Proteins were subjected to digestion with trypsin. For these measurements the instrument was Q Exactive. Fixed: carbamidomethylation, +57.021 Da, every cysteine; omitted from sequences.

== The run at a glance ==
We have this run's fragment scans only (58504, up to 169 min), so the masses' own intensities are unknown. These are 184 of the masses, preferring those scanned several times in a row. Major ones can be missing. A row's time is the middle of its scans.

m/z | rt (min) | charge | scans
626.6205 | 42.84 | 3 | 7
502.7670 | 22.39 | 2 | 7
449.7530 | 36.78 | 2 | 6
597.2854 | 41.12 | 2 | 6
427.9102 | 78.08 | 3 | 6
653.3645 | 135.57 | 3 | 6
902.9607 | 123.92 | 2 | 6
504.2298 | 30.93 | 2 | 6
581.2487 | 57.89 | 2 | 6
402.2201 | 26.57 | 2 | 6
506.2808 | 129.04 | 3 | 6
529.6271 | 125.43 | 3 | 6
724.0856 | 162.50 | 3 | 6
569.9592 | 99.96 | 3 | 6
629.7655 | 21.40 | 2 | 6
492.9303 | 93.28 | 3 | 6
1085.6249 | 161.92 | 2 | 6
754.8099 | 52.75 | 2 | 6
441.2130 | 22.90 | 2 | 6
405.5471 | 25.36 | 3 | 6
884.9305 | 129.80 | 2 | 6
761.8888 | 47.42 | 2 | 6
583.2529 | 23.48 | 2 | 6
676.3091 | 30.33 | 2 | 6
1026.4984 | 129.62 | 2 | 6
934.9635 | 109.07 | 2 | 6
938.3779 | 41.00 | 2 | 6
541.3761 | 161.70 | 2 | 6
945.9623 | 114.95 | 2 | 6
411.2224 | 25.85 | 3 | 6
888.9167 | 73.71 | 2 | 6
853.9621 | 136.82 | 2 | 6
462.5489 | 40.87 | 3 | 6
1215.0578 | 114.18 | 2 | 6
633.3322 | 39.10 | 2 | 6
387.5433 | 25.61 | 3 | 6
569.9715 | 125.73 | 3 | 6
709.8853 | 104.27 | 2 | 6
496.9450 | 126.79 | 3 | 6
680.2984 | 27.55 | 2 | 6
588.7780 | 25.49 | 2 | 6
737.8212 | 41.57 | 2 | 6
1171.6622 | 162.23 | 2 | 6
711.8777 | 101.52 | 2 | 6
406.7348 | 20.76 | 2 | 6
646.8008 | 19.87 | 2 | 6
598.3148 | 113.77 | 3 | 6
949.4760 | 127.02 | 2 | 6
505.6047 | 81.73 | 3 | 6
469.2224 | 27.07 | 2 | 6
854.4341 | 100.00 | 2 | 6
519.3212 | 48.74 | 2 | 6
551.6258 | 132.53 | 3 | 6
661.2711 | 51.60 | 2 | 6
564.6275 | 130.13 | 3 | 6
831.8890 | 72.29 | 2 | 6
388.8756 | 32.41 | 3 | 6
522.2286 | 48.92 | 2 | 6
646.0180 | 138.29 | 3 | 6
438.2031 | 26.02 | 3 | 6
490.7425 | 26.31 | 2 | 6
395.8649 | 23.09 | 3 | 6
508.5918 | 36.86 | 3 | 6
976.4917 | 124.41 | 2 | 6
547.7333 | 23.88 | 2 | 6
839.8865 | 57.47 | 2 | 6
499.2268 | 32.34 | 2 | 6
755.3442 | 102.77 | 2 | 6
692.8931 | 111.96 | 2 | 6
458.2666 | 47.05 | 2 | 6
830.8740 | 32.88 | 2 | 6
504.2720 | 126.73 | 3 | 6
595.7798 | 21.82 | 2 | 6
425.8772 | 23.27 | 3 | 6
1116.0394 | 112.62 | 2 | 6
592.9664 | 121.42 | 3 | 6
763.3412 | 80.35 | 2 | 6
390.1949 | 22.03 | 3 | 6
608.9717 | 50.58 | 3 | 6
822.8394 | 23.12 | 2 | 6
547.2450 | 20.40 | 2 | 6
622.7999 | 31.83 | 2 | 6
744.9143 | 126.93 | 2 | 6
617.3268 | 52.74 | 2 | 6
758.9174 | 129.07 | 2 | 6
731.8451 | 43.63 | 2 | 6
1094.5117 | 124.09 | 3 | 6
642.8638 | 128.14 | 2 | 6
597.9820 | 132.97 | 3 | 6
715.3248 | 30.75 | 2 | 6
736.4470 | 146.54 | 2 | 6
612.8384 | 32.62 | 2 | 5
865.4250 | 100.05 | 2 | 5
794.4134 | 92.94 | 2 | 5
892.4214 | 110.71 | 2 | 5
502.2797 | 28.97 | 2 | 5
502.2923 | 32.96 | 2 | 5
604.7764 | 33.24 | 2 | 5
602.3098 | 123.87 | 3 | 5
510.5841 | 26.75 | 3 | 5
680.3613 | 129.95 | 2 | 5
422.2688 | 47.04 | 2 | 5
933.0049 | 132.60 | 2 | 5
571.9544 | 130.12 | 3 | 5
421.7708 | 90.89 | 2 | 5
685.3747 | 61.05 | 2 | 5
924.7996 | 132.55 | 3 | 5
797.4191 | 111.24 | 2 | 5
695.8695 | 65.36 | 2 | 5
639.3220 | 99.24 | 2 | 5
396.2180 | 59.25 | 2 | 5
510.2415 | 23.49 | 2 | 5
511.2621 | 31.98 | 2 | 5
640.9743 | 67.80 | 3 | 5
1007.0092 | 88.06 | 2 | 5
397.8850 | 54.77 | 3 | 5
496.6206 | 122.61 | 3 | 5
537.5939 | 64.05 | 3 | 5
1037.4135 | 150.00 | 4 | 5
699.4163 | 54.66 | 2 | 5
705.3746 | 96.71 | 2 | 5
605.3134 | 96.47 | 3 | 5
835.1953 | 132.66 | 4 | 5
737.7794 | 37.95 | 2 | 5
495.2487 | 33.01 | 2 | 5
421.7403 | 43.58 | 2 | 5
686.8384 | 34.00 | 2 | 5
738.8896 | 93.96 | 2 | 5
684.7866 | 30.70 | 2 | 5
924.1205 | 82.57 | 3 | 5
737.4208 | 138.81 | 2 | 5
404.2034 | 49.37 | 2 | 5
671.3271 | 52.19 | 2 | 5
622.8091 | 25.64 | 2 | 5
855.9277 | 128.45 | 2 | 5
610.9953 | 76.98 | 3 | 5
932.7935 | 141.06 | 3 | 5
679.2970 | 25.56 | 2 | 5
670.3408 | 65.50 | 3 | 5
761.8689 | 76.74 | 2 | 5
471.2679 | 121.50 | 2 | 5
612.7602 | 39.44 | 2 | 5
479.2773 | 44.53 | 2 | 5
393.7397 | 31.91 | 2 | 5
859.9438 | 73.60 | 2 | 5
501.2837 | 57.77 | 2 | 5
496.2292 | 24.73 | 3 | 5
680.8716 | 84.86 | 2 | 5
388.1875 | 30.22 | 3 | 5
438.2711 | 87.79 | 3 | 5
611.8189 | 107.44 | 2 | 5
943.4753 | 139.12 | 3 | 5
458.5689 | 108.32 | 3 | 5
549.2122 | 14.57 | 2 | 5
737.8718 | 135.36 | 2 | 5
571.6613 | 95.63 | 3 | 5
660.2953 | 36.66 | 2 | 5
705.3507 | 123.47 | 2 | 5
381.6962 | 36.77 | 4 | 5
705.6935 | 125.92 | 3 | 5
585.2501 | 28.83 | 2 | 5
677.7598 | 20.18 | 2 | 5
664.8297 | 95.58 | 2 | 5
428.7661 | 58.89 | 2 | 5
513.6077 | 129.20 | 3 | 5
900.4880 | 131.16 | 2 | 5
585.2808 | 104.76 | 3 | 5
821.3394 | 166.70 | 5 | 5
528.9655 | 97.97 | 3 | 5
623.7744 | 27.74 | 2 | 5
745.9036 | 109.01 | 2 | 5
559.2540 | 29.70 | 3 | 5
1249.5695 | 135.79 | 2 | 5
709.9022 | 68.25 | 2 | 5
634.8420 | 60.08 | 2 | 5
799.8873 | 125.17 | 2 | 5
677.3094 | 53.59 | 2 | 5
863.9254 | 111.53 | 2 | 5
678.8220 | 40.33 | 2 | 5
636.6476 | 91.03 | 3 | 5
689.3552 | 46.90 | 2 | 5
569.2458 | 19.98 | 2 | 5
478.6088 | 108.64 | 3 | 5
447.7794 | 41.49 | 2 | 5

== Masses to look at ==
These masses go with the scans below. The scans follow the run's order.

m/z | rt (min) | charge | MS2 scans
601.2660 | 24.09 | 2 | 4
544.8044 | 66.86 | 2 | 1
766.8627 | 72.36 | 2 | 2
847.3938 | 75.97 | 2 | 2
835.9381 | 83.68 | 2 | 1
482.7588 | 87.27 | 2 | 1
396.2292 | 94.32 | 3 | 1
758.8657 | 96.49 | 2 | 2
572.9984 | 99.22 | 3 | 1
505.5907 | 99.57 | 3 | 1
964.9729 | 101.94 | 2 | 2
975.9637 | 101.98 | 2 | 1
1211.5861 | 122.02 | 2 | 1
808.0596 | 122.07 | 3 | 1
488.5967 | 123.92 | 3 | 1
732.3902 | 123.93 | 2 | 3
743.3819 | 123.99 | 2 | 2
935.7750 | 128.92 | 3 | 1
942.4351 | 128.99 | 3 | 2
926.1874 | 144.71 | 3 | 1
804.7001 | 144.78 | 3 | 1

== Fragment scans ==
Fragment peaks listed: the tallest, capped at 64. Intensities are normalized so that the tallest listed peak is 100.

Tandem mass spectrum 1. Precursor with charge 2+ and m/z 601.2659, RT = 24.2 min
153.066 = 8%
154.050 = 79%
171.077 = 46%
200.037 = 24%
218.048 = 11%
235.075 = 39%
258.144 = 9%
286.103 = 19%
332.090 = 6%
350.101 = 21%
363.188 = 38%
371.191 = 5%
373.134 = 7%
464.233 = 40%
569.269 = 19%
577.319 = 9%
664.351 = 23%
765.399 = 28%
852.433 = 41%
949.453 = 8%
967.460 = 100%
Peak assignments: y3 +SEK 363.188 | y4 +T 464.233 | y5 +L 577.319 | y6 +S 664.351 | y7 +T 765.399 | y8 +S 852.433 | y9 +D 967.460 | b2 +SM[+15.9949] 235.075 | b3 +D 350.101 | y2-H2O 258.144 | y9-H2O 949.453 | b2-CH4SO 171.077 | b3-CH4SO 286.103 | b3-H2O 332.090 | b4-CH4SO 373.134 | parent-CH4SO 2+ 569.269
Ranking:
1. SM[+15.9949]DSTSLTSEK	99%

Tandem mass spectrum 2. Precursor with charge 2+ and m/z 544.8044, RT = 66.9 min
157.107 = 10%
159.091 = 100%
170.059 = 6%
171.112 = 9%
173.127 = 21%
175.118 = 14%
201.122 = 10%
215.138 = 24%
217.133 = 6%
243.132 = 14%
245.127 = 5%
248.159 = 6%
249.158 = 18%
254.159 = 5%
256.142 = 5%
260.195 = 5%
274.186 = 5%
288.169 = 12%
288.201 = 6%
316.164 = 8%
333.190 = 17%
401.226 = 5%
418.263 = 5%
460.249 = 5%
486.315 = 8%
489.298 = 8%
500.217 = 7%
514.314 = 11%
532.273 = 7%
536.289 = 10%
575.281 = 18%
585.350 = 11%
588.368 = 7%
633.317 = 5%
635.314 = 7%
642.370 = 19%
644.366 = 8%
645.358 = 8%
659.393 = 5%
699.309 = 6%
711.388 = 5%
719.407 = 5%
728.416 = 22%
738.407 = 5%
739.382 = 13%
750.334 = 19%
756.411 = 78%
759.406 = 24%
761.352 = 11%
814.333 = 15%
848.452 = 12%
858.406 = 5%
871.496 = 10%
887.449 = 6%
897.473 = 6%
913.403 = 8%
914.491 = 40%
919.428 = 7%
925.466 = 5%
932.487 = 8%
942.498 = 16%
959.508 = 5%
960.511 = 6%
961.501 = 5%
Peak assignments: y2 +WK 333.190 | y5 +AGN 575.281 | y8 +PFI 932.487 | b2 +RP 254.159 | b3 +F 401.226 | b4 +I 514.314 | b5 +A 585.350 | b6 +G 642.370 | b7 +N 756.411 | b8 +W 942.498 | y2-NH3 316.164 | b7-H2O 738.407 | b7-NH3 739.382 | b8-NH3 925.466 | a4 486.315 | a7 728.416 | a8 914.491 | parent-NH3 2+ 536.289 | immonium W 159.091
Ranking:
1. RPFIAGNWK	99%

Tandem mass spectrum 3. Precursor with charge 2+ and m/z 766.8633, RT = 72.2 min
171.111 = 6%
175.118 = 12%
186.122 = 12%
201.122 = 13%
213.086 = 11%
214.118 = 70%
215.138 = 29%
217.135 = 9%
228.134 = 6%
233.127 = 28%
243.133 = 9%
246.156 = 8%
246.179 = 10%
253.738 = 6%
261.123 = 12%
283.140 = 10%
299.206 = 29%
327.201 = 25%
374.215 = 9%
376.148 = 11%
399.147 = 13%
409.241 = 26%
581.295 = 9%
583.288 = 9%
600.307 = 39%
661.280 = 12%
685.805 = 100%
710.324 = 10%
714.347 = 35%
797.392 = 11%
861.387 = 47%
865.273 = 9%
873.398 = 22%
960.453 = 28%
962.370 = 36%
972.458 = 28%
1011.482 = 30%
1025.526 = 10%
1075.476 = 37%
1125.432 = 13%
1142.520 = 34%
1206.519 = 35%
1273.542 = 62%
Peak assignments: y1 +R 175.118 | y2 +A 246.156 | y3 +Q 374.215 | y5 +PE 600.307 | y6 +N 714.347 | y7 +M[+15.9949] 861.387 | y8 +V 960.453 | y9 +D 1075.476 | y10 +M 1206.519 | b3 +GGV 214.118 | b4 +I 327.201 | y7-CH4SO 797.392 | y9-CH4SO 1011.482 | y10-CH4SO 1142.520 | a3 186.122 | a4 299.206
Ranking:
1. GGVIMDVM[+15.9949]NPEQAR	99%

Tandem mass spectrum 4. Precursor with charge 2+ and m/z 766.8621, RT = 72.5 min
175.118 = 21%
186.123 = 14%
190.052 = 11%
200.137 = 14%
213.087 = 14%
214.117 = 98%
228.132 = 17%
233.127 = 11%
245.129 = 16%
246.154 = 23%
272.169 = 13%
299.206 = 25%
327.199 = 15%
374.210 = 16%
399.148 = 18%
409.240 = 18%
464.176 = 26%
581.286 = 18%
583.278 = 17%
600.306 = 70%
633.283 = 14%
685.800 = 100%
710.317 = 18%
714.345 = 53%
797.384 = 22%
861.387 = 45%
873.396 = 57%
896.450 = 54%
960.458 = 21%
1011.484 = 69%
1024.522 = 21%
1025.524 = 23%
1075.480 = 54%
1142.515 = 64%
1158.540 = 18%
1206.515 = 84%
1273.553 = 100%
Same precursor as scan 3 and at about the same time. The peaks in common include scan 3's y2, y3, y5, y6, y7, y8, y9 and y10.
Peak assignments: y1 +R 175.118 | y2 +A 246.154 | y3 +Q 374.210 | y5 +PE 600.306 | y6 +N 714.345 | y7 +M[+15.9949] 861.387 | y8 +V 960.458 | y9 +D 1075.480 | y10 +M 1206.515 | b3 +GGV 214.117 | b4 +I 327.199 | y5-NH3 583.278 | y7-CH4SO 797.384 | y8-CH4SO 896.450 | y9-CH4SO 1011.484 | y10-CH4SO 1142.515 | a3 186.123 | a4 299.206 | internal-IM 245.129
Ranking:
1. GGVIMDVM[+15.9949]NPEQAR	99%

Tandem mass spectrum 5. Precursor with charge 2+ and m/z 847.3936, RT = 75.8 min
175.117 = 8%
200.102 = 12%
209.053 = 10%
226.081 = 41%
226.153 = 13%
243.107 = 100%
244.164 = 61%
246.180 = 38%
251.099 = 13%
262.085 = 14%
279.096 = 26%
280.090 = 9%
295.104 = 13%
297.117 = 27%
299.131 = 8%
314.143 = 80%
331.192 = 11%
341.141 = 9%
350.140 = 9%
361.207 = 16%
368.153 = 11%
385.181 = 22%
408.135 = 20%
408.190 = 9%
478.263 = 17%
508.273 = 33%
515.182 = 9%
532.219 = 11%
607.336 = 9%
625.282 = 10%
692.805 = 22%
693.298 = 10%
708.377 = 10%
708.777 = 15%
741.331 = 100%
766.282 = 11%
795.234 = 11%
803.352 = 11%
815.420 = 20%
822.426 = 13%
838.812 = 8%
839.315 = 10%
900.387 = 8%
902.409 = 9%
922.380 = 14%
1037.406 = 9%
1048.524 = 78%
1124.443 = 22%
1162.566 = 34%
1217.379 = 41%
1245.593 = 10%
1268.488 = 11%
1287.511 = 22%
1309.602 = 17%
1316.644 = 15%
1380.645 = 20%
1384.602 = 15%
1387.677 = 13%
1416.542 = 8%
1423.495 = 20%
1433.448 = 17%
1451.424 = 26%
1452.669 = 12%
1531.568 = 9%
Peak assignments: y1 +R 175.117 | y11 1309.602 | y12 +A 1380.645 | b2 +NQ 243.107 | b3 +A 314.143 | b4 +A 385.181 | b2-NH3 226.081 | b3-NH3 297.117 | b4-NH3 368.153
Ranking:
1. NQAAFNGLDSWLDSR	65%

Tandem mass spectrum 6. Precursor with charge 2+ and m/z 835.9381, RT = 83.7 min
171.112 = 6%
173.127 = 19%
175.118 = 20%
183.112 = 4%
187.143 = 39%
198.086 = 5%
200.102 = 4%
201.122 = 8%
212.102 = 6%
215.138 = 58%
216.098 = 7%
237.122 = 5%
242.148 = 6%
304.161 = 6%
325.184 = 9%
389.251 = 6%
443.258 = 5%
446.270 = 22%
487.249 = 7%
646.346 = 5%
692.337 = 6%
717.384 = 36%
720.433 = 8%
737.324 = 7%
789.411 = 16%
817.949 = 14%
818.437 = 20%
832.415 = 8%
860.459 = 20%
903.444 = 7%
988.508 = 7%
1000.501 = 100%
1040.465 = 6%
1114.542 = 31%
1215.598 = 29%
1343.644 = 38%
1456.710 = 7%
Peak assignments: no ion series assigned
Ranking: unidentified

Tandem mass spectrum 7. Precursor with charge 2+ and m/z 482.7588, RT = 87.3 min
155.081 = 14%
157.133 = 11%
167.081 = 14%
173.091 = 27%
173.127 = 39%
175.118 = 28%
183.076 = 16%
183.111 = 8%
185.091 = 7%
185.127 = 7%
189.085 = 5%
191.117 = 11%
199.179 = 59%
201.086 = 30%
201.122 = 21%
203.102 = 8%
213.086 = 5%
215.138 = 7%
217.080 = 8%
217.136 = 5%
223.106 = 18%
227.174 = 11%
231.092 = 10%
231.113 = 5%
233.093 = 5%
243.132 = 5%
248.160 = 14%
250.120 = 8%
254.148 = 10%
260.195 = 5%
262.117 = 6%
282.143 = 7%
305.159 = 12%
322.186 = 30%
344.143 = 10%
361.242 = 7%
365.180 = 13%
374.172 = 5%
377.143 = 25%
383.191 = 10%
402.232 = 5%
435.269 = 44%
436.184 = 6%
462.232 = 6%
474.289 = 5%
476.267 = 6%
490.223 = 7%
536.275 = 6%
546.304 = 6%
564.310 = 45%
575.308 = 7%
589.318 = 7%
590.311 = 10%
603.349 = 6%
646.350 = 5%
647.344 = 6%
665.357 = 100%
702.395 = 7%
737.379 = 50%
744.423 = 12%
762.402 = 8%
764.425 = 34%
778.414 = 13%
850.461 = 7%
Peak assignments: y1 +R 175.118 | y2 +F 322.186 | y3 +L 435.269 | y4 +E 564.310 | y5 +T 665.357 | y6 +V 764.425 | b2 +EA 201.086 | y2-NH3 305.159 | y4-H2O 546.304 | y5-H2O 647.344 | b2-H2O 183.076 | b3-H2O 282.143 | b4-H2O 383.191 | a2 173.091 | internal-VT-CO 173.127 | internal-VT-H2O 183.111 | internal-VT 201.122 | internal-EL-CO 215.138 | internal-EL 243.132
Ranking:
1. EAVTELFR	99%

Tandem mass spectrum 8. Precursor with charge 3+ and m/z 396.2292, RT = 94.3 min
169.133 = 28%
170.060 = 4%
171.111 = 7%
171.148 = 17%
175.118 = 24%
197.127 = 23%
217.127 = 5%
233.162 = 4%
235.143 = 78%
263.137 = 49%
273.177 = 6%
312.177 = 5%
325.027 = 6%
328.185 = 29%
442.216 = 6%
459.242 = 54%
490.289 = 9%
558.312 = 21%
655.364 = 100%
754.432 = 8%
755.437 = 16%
Peak assignments: y1 +R 175.118 | y2 +H 312.177 | y3 +F 459.242 | y4 +V 558.312 | y5 +P 655.364 | y5 2+ 328.185 | y6 +V 754.432 | b2 +GL 171.111 | y3-NH3 442.216 | internal-VP-CO 169.133 | internal-VP 197.127 | internal-YV-CO 235.143 | internal-YV 263.137
Ranking:
1. GLYVVPVFHR	99%

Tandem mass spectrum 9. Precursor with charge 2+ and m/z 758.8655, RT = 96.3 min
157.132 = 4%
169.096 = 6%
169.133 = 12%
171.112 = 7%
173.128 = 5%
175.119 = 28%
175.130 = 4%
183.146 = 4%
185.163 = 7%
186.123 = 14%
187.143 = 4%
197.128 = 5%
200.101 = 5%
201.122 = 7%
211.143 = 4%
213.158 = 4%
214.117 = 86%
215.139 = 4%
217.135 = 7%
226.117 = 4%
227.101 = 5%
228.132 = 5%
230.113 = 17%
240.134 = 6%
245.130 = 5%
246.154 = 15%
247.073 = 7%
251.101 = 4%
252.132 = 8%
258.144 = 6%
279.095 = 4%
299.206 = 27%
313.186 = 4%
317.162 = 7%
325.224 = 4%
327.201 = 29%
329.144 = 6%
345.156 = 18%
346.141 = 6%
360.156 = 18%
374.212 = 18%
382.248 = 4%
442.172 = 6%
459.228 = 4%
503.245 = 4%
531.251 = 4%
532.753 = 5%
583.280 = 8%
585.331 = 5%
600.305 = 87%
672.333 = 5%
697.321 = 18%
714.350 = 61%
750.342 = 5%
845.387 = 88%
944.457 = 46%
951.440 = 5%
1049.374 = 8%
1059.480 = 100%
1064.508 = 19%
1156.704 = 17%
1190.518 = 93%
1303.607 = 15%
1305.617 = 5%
Compared with scan 4, the neutral mass is about 15.99 Da lighter. Recurring here: scan 4's b3, b4, y1, y2, y3, y5 and y6. Shifted by that mass: scan 4's y7 to 845.387, y8 to 944.457, y9 to 1059.480, y10 to 1190.518.
Peak assignments: y1 +R 175.119 | y2 +A 246.154 | y3 +Q 374.212 | y5 +PE 600.305 | y6 +N 714.350 | y7 +M 845.387 | y8 +V 944.457 | y9 +D 1059.480 | y10 +M 1190.518 | y11 +I 1303.607 | b3 +GGV 214.117 | b4 +I 327.201 | b7 +MDV 672.333 | y5-NH3 583.280 | y6-NH3 697.321 | a3 186.123 | a4 299.206 | parent-NH3 2+ 750.342 | internal-VI-CO 185.163 | internal-QA 200.101 | internal-VI 213.158 | internal-IM-CO 217.135 | internal-PE 227.101 | internal-IM 245.130 | internal-MD 247.073 | internal-EQA 329.144 | internal-VMN 345.156 | internal-MDV 346.141 | internal-IMD 360.156
Ranking:
1. GGVIMDVMNPEQAR	99%

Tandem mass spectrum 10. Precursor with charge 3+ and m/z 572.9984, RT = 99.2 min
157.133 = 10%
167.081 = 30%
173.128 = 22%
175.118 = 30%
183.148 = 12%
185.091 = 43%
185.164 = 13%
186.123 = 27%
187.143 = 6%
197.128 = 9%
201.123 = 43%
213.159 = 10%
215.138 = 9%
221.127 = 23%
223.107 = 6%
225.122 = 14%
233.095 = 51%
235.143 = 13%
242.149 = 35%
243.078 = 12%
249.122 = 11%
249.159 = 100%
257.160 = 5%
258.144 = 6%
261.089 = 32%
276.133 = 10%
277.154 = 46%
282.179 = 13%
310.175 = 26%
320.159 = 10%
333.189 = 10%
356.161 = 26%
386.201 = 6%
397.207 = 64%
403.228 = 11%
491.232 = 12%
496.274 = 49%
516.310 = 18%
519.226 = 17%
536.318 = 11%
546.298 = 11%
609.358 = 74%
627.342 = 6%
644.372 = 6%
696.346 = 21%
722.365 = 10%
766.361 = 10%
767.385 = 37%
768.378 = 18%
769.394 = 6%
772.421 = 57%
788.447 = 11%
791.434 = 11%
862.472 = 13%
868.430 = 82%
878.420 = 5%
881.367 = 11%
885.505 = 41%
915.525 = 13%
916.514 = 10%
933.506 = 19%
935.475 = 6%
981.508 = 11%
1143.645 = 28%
Peak assignments: y3 +QQK 403.228 | y4 +L 516.310 | y5 +Q 644.372 | y6 +F 791.434 | y7 +A 862.472 | y8 +A 933.506 | y10 +PI 1143.645 | b2 +IQ 242.149 | y2-H2O 257.160 | y2-NH3 258.144 | y3-NH3 386.201 | y5-NH3 627.342 | b2-NH3 225.122
Ranking:
1. IQFGKPIAAFQLQQK	90%

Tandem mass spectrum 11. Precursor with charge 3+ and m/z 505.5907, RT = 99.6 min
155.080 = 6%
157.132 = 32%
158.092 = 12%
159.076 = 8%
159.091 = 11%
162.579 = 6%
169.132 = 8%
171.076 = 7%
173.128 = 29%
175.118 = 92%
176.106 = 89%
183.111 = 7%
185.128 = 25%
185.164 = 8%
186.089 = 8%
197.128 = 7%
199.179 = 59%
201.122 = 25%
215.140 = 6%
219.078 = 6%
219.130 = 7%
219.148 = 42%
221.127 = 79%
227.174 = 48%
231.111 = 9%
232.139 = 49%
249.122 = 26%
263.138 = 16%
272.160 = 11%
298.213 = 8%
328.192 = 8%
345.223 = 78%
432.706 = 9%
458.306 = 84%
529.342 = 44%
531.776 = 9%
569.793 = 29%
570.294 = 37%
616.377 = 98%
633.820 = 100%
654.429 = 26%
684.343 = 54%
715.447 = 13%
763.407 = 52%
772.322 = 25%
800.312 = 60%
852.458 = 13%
Peak assignments: y1 +R 175.118 | y2 +G 232.139 | y3 +L 345.223 | y4 +L 458.306 | y5 +A 529.342 | y6 +S 616.377 | y7 +V 715.447 | y11 2+ 569.793 | y12 2+ +Q 633.820 | y13 2+ +T 684.343 | b2 +FT 249.122 | b7 800.312 | y1-NH3 158.092 | y3-NH3 328.192 | b2-H2O 231.111 | a2 221.127 | a7 772.322 | internal-AL-CO 157.132 | internal-SA 159.076 | internal-AL 185.128 | internal-LL-CO 199.179 | internal-LL 227.174 | internal-SAL 272.160 | internal-ALL 298.213 | y11 2+ isotope 570.294
Ranking:
1. FTQANSEVSALLGR with a sodium ion in place of a proton (+21.982 Da) (unlocalised)	90%

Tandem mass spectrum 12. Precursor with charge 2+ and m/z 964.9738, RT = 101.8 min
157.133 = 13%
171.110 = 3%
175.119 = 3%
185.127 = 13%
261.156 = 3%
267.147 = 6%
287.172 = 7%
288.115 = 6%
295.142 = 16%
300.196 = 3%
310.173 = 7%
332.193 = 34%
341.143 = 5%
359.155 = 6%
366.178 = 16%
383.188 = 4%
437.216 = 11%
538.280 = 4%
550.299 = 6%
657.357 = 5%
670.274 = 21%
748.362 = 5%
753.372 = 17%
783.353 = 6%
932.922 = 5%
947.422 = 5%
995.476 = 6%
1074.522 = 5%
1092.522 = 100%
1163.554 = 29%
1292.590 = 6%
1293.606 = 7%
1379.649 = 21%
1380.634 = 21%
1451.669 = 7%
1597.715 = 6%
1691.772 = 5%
Peak assignments: y2 +YK 310.173 | y4 +DI 538.280 | y7 +GGT 753.372 | y10 +GGQ 995.476 | y11 +P 1092.522 | y12 +A 1163.554 | y13 +E 1292.590 | y14 +S 1379.649 | y16 +FA 1597.715 | b2 +AI 185.127 | b3 +F 332.193 | b5 +FA 550.299 | y11-H2O 1074.522 | b7-H2O 748.362 | a2 157.133 | internal-IF 261.156 | internal-FF-CO 267.147 | internal-ASE 288.115 | internal-FF 295.142 | internal-ASEA 359.155 | internal-FFA 366.178
Ranking:
1. AIFFASEAPGGQGGTDIYK	99%

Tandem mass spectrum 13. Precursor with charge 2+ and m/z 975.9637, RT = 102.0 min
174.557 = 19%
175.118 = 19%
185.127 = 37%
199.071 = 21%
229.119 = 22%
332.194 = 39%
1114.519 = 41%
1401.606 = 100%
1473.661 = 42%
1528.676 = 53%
Peak assignments: y11 1114.519 | y14 +SEA 1401.606 | b2 +AI 185.127 | b3 +F 332.194 | b16 1528.676
Ranking:
1. AIFFASEAPGGQGGTDIYK and a sodium ion in place of a proton (+21.982 Da), position not fixed by the fragments	40%

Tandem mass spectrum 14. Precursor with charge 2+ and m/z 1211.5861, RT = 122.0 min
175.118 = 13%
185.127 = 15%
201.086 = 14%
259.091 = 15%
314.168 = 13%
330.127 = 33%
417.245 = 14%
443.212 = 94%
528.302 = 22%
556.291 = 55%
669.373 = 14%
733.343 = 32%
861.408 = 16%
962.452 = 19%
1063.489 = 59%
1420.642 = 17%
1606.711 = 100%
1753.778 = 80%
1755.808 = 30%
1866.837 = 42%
Peak assignments: no ion series assigned
Ranking: none found

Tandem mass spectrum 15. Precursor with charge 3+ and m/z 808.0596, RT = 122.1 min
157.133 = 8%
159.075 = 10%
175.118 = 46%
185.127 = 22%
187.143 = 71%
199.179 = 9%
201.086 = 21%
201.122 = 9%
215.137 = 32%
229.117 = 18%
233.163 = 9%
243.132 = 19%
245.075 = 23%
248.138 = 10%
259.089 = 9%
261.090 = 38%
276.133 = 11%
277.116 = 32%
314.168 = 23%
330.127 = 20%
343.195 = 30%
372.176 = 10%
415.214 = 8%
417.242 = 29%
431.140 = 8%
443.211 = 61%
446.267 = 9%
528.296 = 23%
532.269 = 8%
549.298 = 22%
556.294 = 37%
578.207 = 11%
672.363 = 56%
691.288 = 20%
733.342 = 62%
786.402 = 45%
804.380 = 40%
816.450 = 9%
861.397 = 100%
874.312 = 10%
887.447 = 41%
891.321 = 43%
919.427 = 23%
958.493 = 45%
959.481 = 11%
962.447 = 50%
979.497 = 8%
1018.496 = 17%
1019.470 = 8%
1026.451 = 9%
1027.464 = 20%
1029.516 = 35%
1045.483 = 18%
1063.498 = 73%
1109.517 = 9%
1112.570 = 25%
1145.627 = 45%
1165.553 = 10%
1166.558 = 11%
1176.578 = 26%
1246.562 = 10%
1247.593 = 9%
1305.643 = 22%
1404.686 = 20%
Peak assignments: no ion series assigned
Ranking: unassigned

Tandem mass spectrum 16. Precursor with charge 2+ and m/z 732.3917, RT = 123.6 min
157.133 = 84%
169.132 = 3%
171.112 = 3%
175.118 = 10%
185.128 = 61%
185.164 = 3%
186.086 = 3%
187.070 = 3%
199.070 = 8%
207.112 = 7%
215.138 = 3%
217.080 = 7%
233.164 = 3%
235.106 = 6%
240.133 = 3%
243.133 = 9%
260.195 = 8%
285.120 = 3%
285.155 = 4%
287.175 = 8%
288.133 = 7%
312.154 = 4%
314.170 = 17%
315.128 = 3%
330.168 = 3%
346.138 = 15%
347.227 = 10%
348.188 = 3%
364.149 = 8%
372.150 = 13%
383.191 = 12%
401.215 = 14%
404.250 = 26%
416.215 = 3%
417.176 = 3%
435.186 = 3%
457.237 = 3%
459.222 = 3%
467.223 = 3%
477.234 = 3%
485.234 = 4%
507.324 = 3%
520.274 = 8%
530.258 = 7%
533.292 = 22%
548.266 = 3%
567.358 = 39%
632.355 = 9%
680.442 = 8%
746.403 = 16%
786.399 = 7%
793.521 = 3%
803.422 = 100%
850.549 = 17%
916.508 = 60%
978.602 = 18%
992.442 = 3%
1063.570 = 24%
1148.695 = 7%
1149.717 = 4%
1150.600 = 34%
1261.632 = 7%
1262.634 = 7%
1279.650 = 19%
Peak assignments: y2 +LK 260.195 | y3 +S 347.227 | y4 +G 404.250 | y5 +E 533.292 | y6 +V 632.355 | y7 +N 746.403 | y8 +G 803.422 | y9 +L 916.508 | y10 +F 1063.570 | y11 +S 1150.600 | y12 +E 1279.650 | b2 +AL 185.128 | b3 +E 314.170 | b5 +SF 548.266 | y8-NH3 786.399 | y12-H2O 1261.632 | y12-NH3 1262.634 | b4-H2O 383.191 | b5-H2O 530.258 | a2 157.133 | a5 520.274 | internal-LG 171.112 | internal-EG 187.070 | internal-ES-H2O 199.070 | internal-SF-CO 207.112 | internal-LE-CO 215.138 | internal-ES 217.080 | internal-SF 235.106 | internal-LE 243.133 | internal-LGN 285.155 | internal-ESF-H2O 346.138 | internal-SFL 348.188 | internal-ESF 364.149 | internal-LESF 477.234
Ranking:
1. ALESFLGNVEGSLK	99%

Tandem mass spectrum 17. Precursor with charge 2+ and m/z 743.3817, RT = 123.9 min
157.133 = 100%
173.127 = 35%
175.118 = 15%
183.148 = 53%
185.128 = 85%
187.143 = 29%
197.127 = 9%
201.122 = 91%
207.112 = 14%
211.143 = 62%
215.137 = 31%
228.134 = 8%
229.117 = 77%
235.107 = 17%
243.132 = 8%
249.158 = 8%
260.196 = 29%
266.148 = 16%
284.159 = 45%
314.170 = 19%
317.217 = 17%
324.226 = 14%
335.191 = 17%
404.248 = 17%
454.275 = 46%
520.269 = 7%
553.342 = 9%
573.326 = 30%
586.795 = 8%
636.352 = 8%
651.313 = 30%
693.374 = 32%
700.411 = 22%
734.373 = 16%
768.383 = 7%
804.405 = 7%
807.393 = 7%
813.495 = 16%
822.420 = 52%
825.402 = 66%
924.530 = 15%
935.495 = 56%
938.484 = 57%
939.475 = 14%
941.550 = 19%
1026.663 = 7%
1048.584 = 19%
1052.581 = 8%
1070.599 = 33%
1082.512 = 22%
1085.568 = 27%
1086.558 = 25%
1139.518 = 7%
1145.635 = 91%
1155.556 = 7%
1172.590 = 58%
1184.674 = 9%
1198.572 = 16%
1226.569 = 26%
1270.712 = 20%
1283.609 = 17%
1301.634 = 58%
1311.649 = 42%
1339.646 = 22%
Compared with scan 16, this peptide measures about 21.98 Da heavier. Shared peaks include scan 16's b2, b3, y2 and y4. Shifted by that mass: scan 16's y7 to 768.383, y8 to 825.402, y9 to 938.484, y10 to 1085.568, y11 to 1172.590.
Peak assignments: y2 +LK 260.196 | y4 +GS 404.248 | y7 +NVE[+21.9819] 768.383 | y8 +G 825.402 | y9 +L 938.484 | y10 +F 1085.568 | y11 +S 1172.590 | y11 2+ 586.795 | y12 +E 1301.634 | y12 2+ 651.313 | b2 +AL 185.128 | b3 +E 314.170 | b10 1082.512 | b11 +G 1139.518 | b12 +S 1226.569 | b13 +L 1339.646 | y8-H2O 807.393 | y11-NH3 1155.556 | y12-H2O 1283.609 | a2 157.133 | a12 1198.572 | a13 1311.649 | parent-H2O 2+ 734.373
Ranking:
1. ALESFLGNVEGSLK with a sodium ion in place of a proton (+21.982 Da) (unlocalised)	90%

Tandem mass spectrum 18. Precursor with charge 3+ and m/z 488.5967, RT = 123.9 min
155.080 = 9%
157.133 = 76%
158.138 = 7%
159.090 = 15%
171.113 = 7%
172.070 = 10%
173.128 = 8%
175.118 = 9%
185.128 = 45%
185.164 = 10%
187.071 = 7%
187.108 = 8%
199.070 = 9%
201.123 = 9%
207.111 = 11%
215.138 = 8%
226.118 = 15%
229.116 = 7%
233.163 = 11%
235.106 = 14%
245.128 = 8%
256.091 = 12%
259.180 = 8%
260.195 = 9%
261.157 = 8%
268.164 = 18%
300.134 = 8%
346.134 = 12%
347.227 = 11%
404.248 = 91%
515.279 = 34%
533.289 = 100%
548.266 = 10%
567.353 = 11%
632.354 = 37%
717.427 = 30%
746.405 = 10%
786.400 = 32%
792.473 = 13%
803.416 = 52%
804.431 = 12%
Same neutral mass as scan 16, in a different charge state and at about the same time. The peaks in common include scan 16's b5, y2, y3, y4, y5, y6, y7 and y8.
Peak assignments: y2 +LK 260.195 | y3 +S 347.227 | y4 +G 404.248 | y5 +E 533.289 | y6 +V 632.354 | y7 +N 746.405 | y8 +G 803.416 | b2 +AL 185.128 | b5 +ESF 548.266 | y5-H2O 515.279 | y8-NH3 786.400 | a2 157.133 | internal-LG 171.113 | internal-GN 172.070 | internal-SL-CO 173.128 | internal-EG 187.071 | internal-SL 201.123 | internal-SF-CO 207.111 | internal-VE 229.116 | internal-FL-CO 233.163 | internal-SF 235.106 | internal-FL 261.157 | a2 isotope 158.138
Ranking:
1. ALESFLGNVEGSLK	99%

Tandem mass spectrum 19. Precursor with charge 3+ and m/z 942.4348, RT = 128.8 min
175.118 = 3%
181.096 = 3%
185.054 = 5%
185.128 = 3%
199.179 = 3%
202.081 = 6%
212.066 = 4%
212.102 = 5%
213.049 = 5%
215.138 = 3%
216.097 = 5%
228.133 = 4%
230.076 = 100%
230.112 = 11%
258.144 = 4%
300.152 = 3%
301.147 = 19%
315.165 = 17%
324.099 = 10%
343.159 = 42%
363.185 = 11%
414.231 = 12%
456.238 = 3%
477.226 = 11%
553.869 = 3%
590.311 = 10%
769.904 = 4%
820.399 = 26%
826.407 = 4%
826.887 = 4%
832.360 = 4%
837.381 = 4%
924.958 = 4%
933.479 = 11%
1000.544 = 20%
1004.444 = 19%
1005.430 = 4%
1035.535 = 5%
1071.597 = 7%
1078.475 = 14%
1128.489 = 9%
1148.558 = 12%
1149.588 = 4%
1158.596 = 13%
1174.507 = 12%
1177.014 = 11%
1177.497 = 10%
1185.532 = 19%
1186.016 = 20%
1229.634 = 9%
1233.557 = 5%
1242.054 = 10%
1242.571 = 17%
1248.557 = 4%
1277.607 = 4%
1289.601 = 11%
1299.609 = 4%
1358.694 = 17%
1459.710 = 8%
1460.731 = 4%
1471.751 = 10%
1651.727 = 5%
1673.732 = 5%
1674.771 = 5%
Peak assignments: y3 +SEK 363.185 | y4 +N 477.226 | y5 +L 590.311 | y7 +TE 820.399 | y8 +I 933.479 | y10 +NT 1148.558 | y11 +E[+21.9819] 1299.609 | y15 1673.732 | y15 2+ 837.381 | y18 2+ +GYN 1004.444 | y21 2+ +SQF 1185.532 | y22 2+ +I 1242.054 | b2 +DN 230.076 | b3 +L 343.159 | b4 +I 456.238 | y2-H2O 258.144 | y4-H2O 2+ 230.112 | y21-NH3 2+ 1177.014 | y22-NH3 2+ 1233.557 | y23-H2O 2+ 1289.601 | b2-H2O 212.066 | b2-NH3 213.049 | a2 202.081 | a3 315.165 | internal-NP 212.102 | internal-TI 215.138 | internal-SQ 216.097 | internal-NL 228.133
Ranking:
1. DNLISQFGYNPGGYENTITELNSEK plus a sodium ion in place of a proton (+21.982 Da), site not determined	90%

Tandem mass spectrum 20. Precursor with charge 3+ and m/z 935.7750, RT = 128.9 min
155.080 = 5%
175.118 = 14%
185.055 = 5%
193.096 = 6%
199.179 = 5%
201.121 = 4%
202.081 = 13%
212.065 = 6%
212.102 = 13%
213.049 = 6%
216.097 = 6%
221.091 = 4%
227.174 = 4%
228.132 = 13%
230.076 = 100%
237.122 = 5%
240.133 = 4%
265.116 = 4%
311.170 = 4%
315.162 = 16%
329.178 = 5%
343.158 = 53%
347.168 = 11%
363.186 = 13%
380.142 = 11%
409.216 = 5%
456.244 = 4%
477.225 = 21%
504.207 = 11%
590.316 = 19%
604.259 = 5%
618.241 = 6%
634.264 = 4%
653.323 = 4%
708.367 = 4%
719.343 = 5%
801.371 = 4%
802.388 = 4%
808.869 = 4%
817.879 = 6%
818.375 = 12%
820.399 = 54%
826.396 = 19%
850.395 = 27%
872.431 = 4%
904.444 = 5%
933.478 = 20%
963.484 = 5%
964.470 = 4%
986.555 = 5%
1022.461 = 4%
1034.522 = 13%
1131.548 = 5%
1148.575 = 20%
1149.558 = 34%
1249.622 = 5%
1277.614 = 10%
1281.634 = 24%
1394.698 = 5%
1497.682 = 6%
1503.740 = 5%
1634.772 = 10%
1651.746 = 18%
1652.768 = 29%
Peak assignments: y3 +SEK 363.186 | y4 +N 477.225 | y5 +L 590.316 | y6 +E 719.343 | y7 +T 820.399 | y8 +I 933.478 | y9 +T 1034.522 | y10 +N 1148.575 | y11 +E 1277.614 | y13 +GY 1497.682 | y15 +PG 1651.746 | y15 2+ 826.396 | b2 +DN 230.076 | b3 +L 343.158 | b4 +I 456.244 | y7-H2O 802.388 | y10-NH3 1131.548 | y15-NH3 1634.772 | y15-NH3 2+ 817.879 | b2-H2O 212.065 | b2-NH3 213.049 | b6-H2O 653.323 | b7-NH3 801.371 | a2 202.081 | a3 315.162 | internal-PG 155.080 | internal-GY-CO 193.096 | internal-LI-CO 199.179 | internal-IS 201.121 | internal-NP 212.102 | internal-SQ 216.097 | internal-GY 221.091 | internal-LI 227.174 | internal-NL 228.132 | internal-ISQ-H2O 311.170 | internal-ISQ 329.178 | internal-PGGYE 504.207 | y15-NH3 2+ isotope 818.375
Ranking:
1. DNLISQFGYNPGGYENTITELNSEK isolated at M+2	98%

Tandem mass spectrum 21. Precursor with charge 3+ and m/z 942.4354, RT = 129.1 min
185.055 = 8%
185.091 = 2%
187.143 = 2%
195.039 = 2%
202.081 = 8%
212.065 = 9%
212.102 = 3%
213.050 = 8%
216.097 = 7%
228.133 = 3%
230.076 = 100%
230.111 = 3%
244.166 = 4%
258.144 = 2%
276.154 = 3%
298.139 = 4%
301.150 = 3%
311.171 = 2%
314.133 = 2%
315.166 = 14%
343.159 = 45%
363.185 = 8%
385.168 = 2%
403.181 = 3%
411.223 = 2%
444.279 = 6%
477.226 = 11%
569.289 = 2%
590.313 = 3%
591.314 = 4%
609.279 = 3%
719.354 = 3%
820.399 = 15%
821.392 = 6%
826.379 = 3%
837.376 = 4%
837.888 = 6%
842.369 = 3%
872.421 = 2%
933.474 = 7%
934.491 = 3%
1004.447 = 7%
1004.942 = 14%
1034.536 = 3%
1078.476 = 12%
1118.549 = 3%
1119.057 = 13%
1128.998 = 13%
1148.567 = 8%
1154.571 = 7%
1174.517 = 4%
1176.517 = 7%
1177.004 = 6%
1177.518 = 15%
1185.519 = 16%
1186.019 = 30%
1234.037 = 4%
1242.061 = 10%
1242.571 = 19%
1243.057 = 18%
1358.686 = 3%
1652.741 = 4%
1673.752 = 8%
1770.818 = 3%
The same precursor as scan 19 and at about the same time. Recurring here: scan 19's y7, y8, y10, y15, y15 2+, y18 2+, y21 2+ and y22 2+.
Peak assignments: y2 +EK 276.154 | y3 +S 363.185 | y4 +N 477.226 | y5 +L 590.313 | y6 +E 719.354 | y7 +T 820.399 | y8 +I 933.474 | y9 +T 1034.536 | y10 +N 1148.567 | y15 1673.752 | y15 2+ 837.376 | y18 2+ +GYN 1004.447 | y21 2+ +SQF 1185.519 | y22 2+ +I 1242.061 | b2 +DN 230.076 | b3 +L 343.159 | y2-H2O 258.144 | y4-H2O 2+ 230.111 | y21-H2O 2+ 1176.517 | y21-NH3 2+ 1177.004 | b2-H2O 212.065 | b2-NH3 213.050 | a2 202.081 | a3 315.166 | internal-NP 212.102 | internal-SQ 216.097 | internal-NL 228.133 | y18 2+ isotope 1004.942 | y21 2+ isotope 1186.019 | y22 2+ isotope 1242.571
Ranking:
1. DNLISQFGYNPGGYENTITELNSEK plus a sodium ion in place of a proton (+21.982 Da), site not determined	90%

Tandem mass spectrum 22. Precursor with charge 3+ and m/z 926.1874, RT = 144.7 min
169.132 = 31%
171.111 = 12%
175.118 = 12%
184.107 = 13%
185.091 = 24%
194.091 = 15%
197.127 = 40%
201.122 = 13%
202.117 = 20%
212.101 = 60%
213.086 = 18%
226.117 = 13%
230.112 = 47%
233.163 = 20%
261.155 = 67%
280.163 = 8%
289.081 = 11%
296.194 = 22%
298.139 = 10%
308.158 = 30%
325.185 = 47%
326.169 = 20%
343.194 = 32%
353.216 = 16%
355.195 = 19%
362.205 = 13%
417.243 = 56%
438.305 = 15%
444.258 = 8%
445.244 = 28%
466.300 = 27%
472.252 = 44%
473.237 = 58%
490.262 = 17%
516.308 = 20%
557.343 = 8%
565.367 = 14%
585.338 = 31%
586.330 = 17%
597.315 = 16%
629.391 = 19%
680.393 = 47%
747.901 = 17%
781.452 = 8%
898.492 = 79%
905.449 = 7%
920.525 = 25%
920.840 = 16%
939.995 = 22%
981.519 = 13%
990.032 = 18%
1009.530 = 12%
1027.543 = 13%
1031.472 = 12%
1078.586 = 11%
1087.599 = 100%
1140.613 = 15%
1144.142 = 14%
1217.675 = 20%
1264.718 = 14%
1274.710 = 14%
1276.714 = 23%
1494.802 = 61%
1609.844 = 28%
Peak assignments: y2 +NK 261.155 | y4 +GV 417.243 | y5 +V 516.308 | y6 +L 629.391 | y9 +PGD 898.492 | y10 +Q[+0.9840] 1027.543 | y11 +L 1140.613 | y14 +PEK 1494.802 | y14 2+ 747.901 | y15 +D 1609.844 | y18 2+ +GLV 939.995 | y21 2+ +PVV 1087.599 | y22 2+ +L 1144.142 | y23 2+ +F 1217.675 | b2 +QT 230.112 | b3 +I 343.194 | b4 +F 490.262 | y10-H2O 1009.530 | y21-H2O 2+ 1078.586 | b2-H2O 212.101 | b2-NH3 213.086 | b3-H2O 325.185 | b3-NH3 326.169 | b4-H2O 472.252 | b4-NH3 473.237 | b5-H2O 585.338 | b7-H2O 781.452 | b12-H2O 1264.718 | a2 202.117 | internal-PV-CO 169.132 | internal-GL 171.111 | internal-PV 197.127 | internal-PVV 296.194 | internal-PVVG 353.216 | internal-PEK 355.195 | internal-TIF 362.205 | internal-PVVGL 466.300 | internal-PVVGLV 565.367
Ranking:
1. QTIFLPVVGLVDPEKLQ[+0.9840]PGDLVGVNK	99%

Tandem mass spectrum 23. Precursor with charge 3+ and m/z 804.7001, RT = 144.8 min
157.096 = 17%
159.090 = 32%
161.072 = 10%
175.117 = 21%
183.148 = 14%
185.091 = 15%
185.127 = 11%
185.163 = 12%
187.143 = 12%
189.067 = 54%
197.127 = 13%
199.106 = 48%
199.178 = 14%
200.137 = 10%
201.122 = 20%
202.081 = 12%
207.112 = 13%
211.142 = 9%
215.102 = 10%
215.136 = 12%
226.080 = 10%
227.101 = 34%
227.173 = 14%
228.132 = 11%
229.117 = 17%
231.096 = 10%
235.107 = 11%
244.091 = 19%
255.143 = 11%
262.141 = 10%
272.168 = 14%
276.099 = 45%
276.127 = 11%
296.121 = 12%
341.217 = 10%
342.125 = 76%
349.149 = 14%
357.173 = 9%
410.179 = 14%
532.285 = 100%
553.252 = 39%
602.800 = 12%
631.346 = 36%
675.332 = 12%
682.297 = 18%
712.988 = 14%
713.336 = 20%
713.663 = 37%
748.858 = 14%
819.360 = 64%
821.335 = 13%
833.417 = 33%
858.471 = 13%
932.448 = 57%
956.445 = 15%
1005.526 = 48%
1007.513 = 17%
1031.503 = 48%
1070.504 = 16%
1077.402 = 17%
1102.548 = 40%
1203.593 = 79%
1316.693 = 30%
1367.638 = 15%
Peak assignments: y2 +DK 262.141 | y5 +GSF 553.252 | y6 +E 682.297 | y7 +H 819.360 | y7 2+ 410.179 | y8 +I 932.448 | y9 +V 1031.503 | y10 +A 1102.548 | y11 +T 1203.593 | y12 +I 1316.693 | b2 +MG 189.067 | b3 +S 276.099 | a2 161.072 | internal-PED 342.125 | internal-SNF 349.149
Ranking:
1. MGSPEDMSNFITAVIHEGSFDK	99%

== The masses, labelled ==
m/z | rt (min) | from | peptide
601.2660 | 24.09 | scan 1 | SM[+15.9949]DSTSLTSEK
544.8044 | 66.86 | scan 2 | RPFIAGNWK
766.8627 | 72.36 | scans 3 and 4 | GGVIMDVM[+15.9949]NPEQAR
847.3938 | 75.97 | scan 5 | NQAAFNGLDSWLDSR (uncertain)
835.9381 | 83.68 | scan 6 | no label
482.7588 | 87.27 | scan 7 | EAVTELFR
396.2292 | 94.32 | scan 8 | GLYVVPVFHR
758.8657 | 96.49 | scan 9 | GGVIMDVMNPEQAR
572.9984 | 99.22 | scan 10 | IQFGKPIAAFQLQQK
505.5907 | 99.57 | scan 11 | FTQANSEVSALLGR + a sodium ion in place of a proton (+21.982 Da) (site open)
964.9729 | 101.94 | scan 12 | AIFFASEAPGGQGGTDIYK
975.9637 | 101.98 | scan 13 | AIFFASEAPGGQGGTDIYK, carrying a sodium ion in place of a proton (+21.982 Da) at an undetermined site (only a guess)
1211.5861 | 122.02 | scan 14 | no label
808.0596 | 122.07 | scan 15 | no label
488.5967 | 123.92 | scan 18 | ALESFLGNVEGSLK
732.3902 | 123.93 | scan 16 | ALESFLGNVEGSLK
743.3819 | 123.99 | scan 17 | ALESFLGNVEGSLK, carrying a sodium ion in place of a proton (+21.982 Da) at an undetermined site
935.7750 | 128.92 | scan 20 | DNLISQFGYNPGGYENTITELNSEK isolated at M+2
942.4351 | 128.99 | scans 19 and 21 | DNLISQFGYNPGGYENTITELNSEK with a sodium ion in place of a proton (+21.982 Da); the site is not settled
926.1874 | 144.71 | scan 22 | QTIFLPVVGLVDPEKLQ[+0.9840]PGDLVGVNK
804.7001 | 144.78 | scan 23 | MGSPEDMSNFITAVIHEGSFDK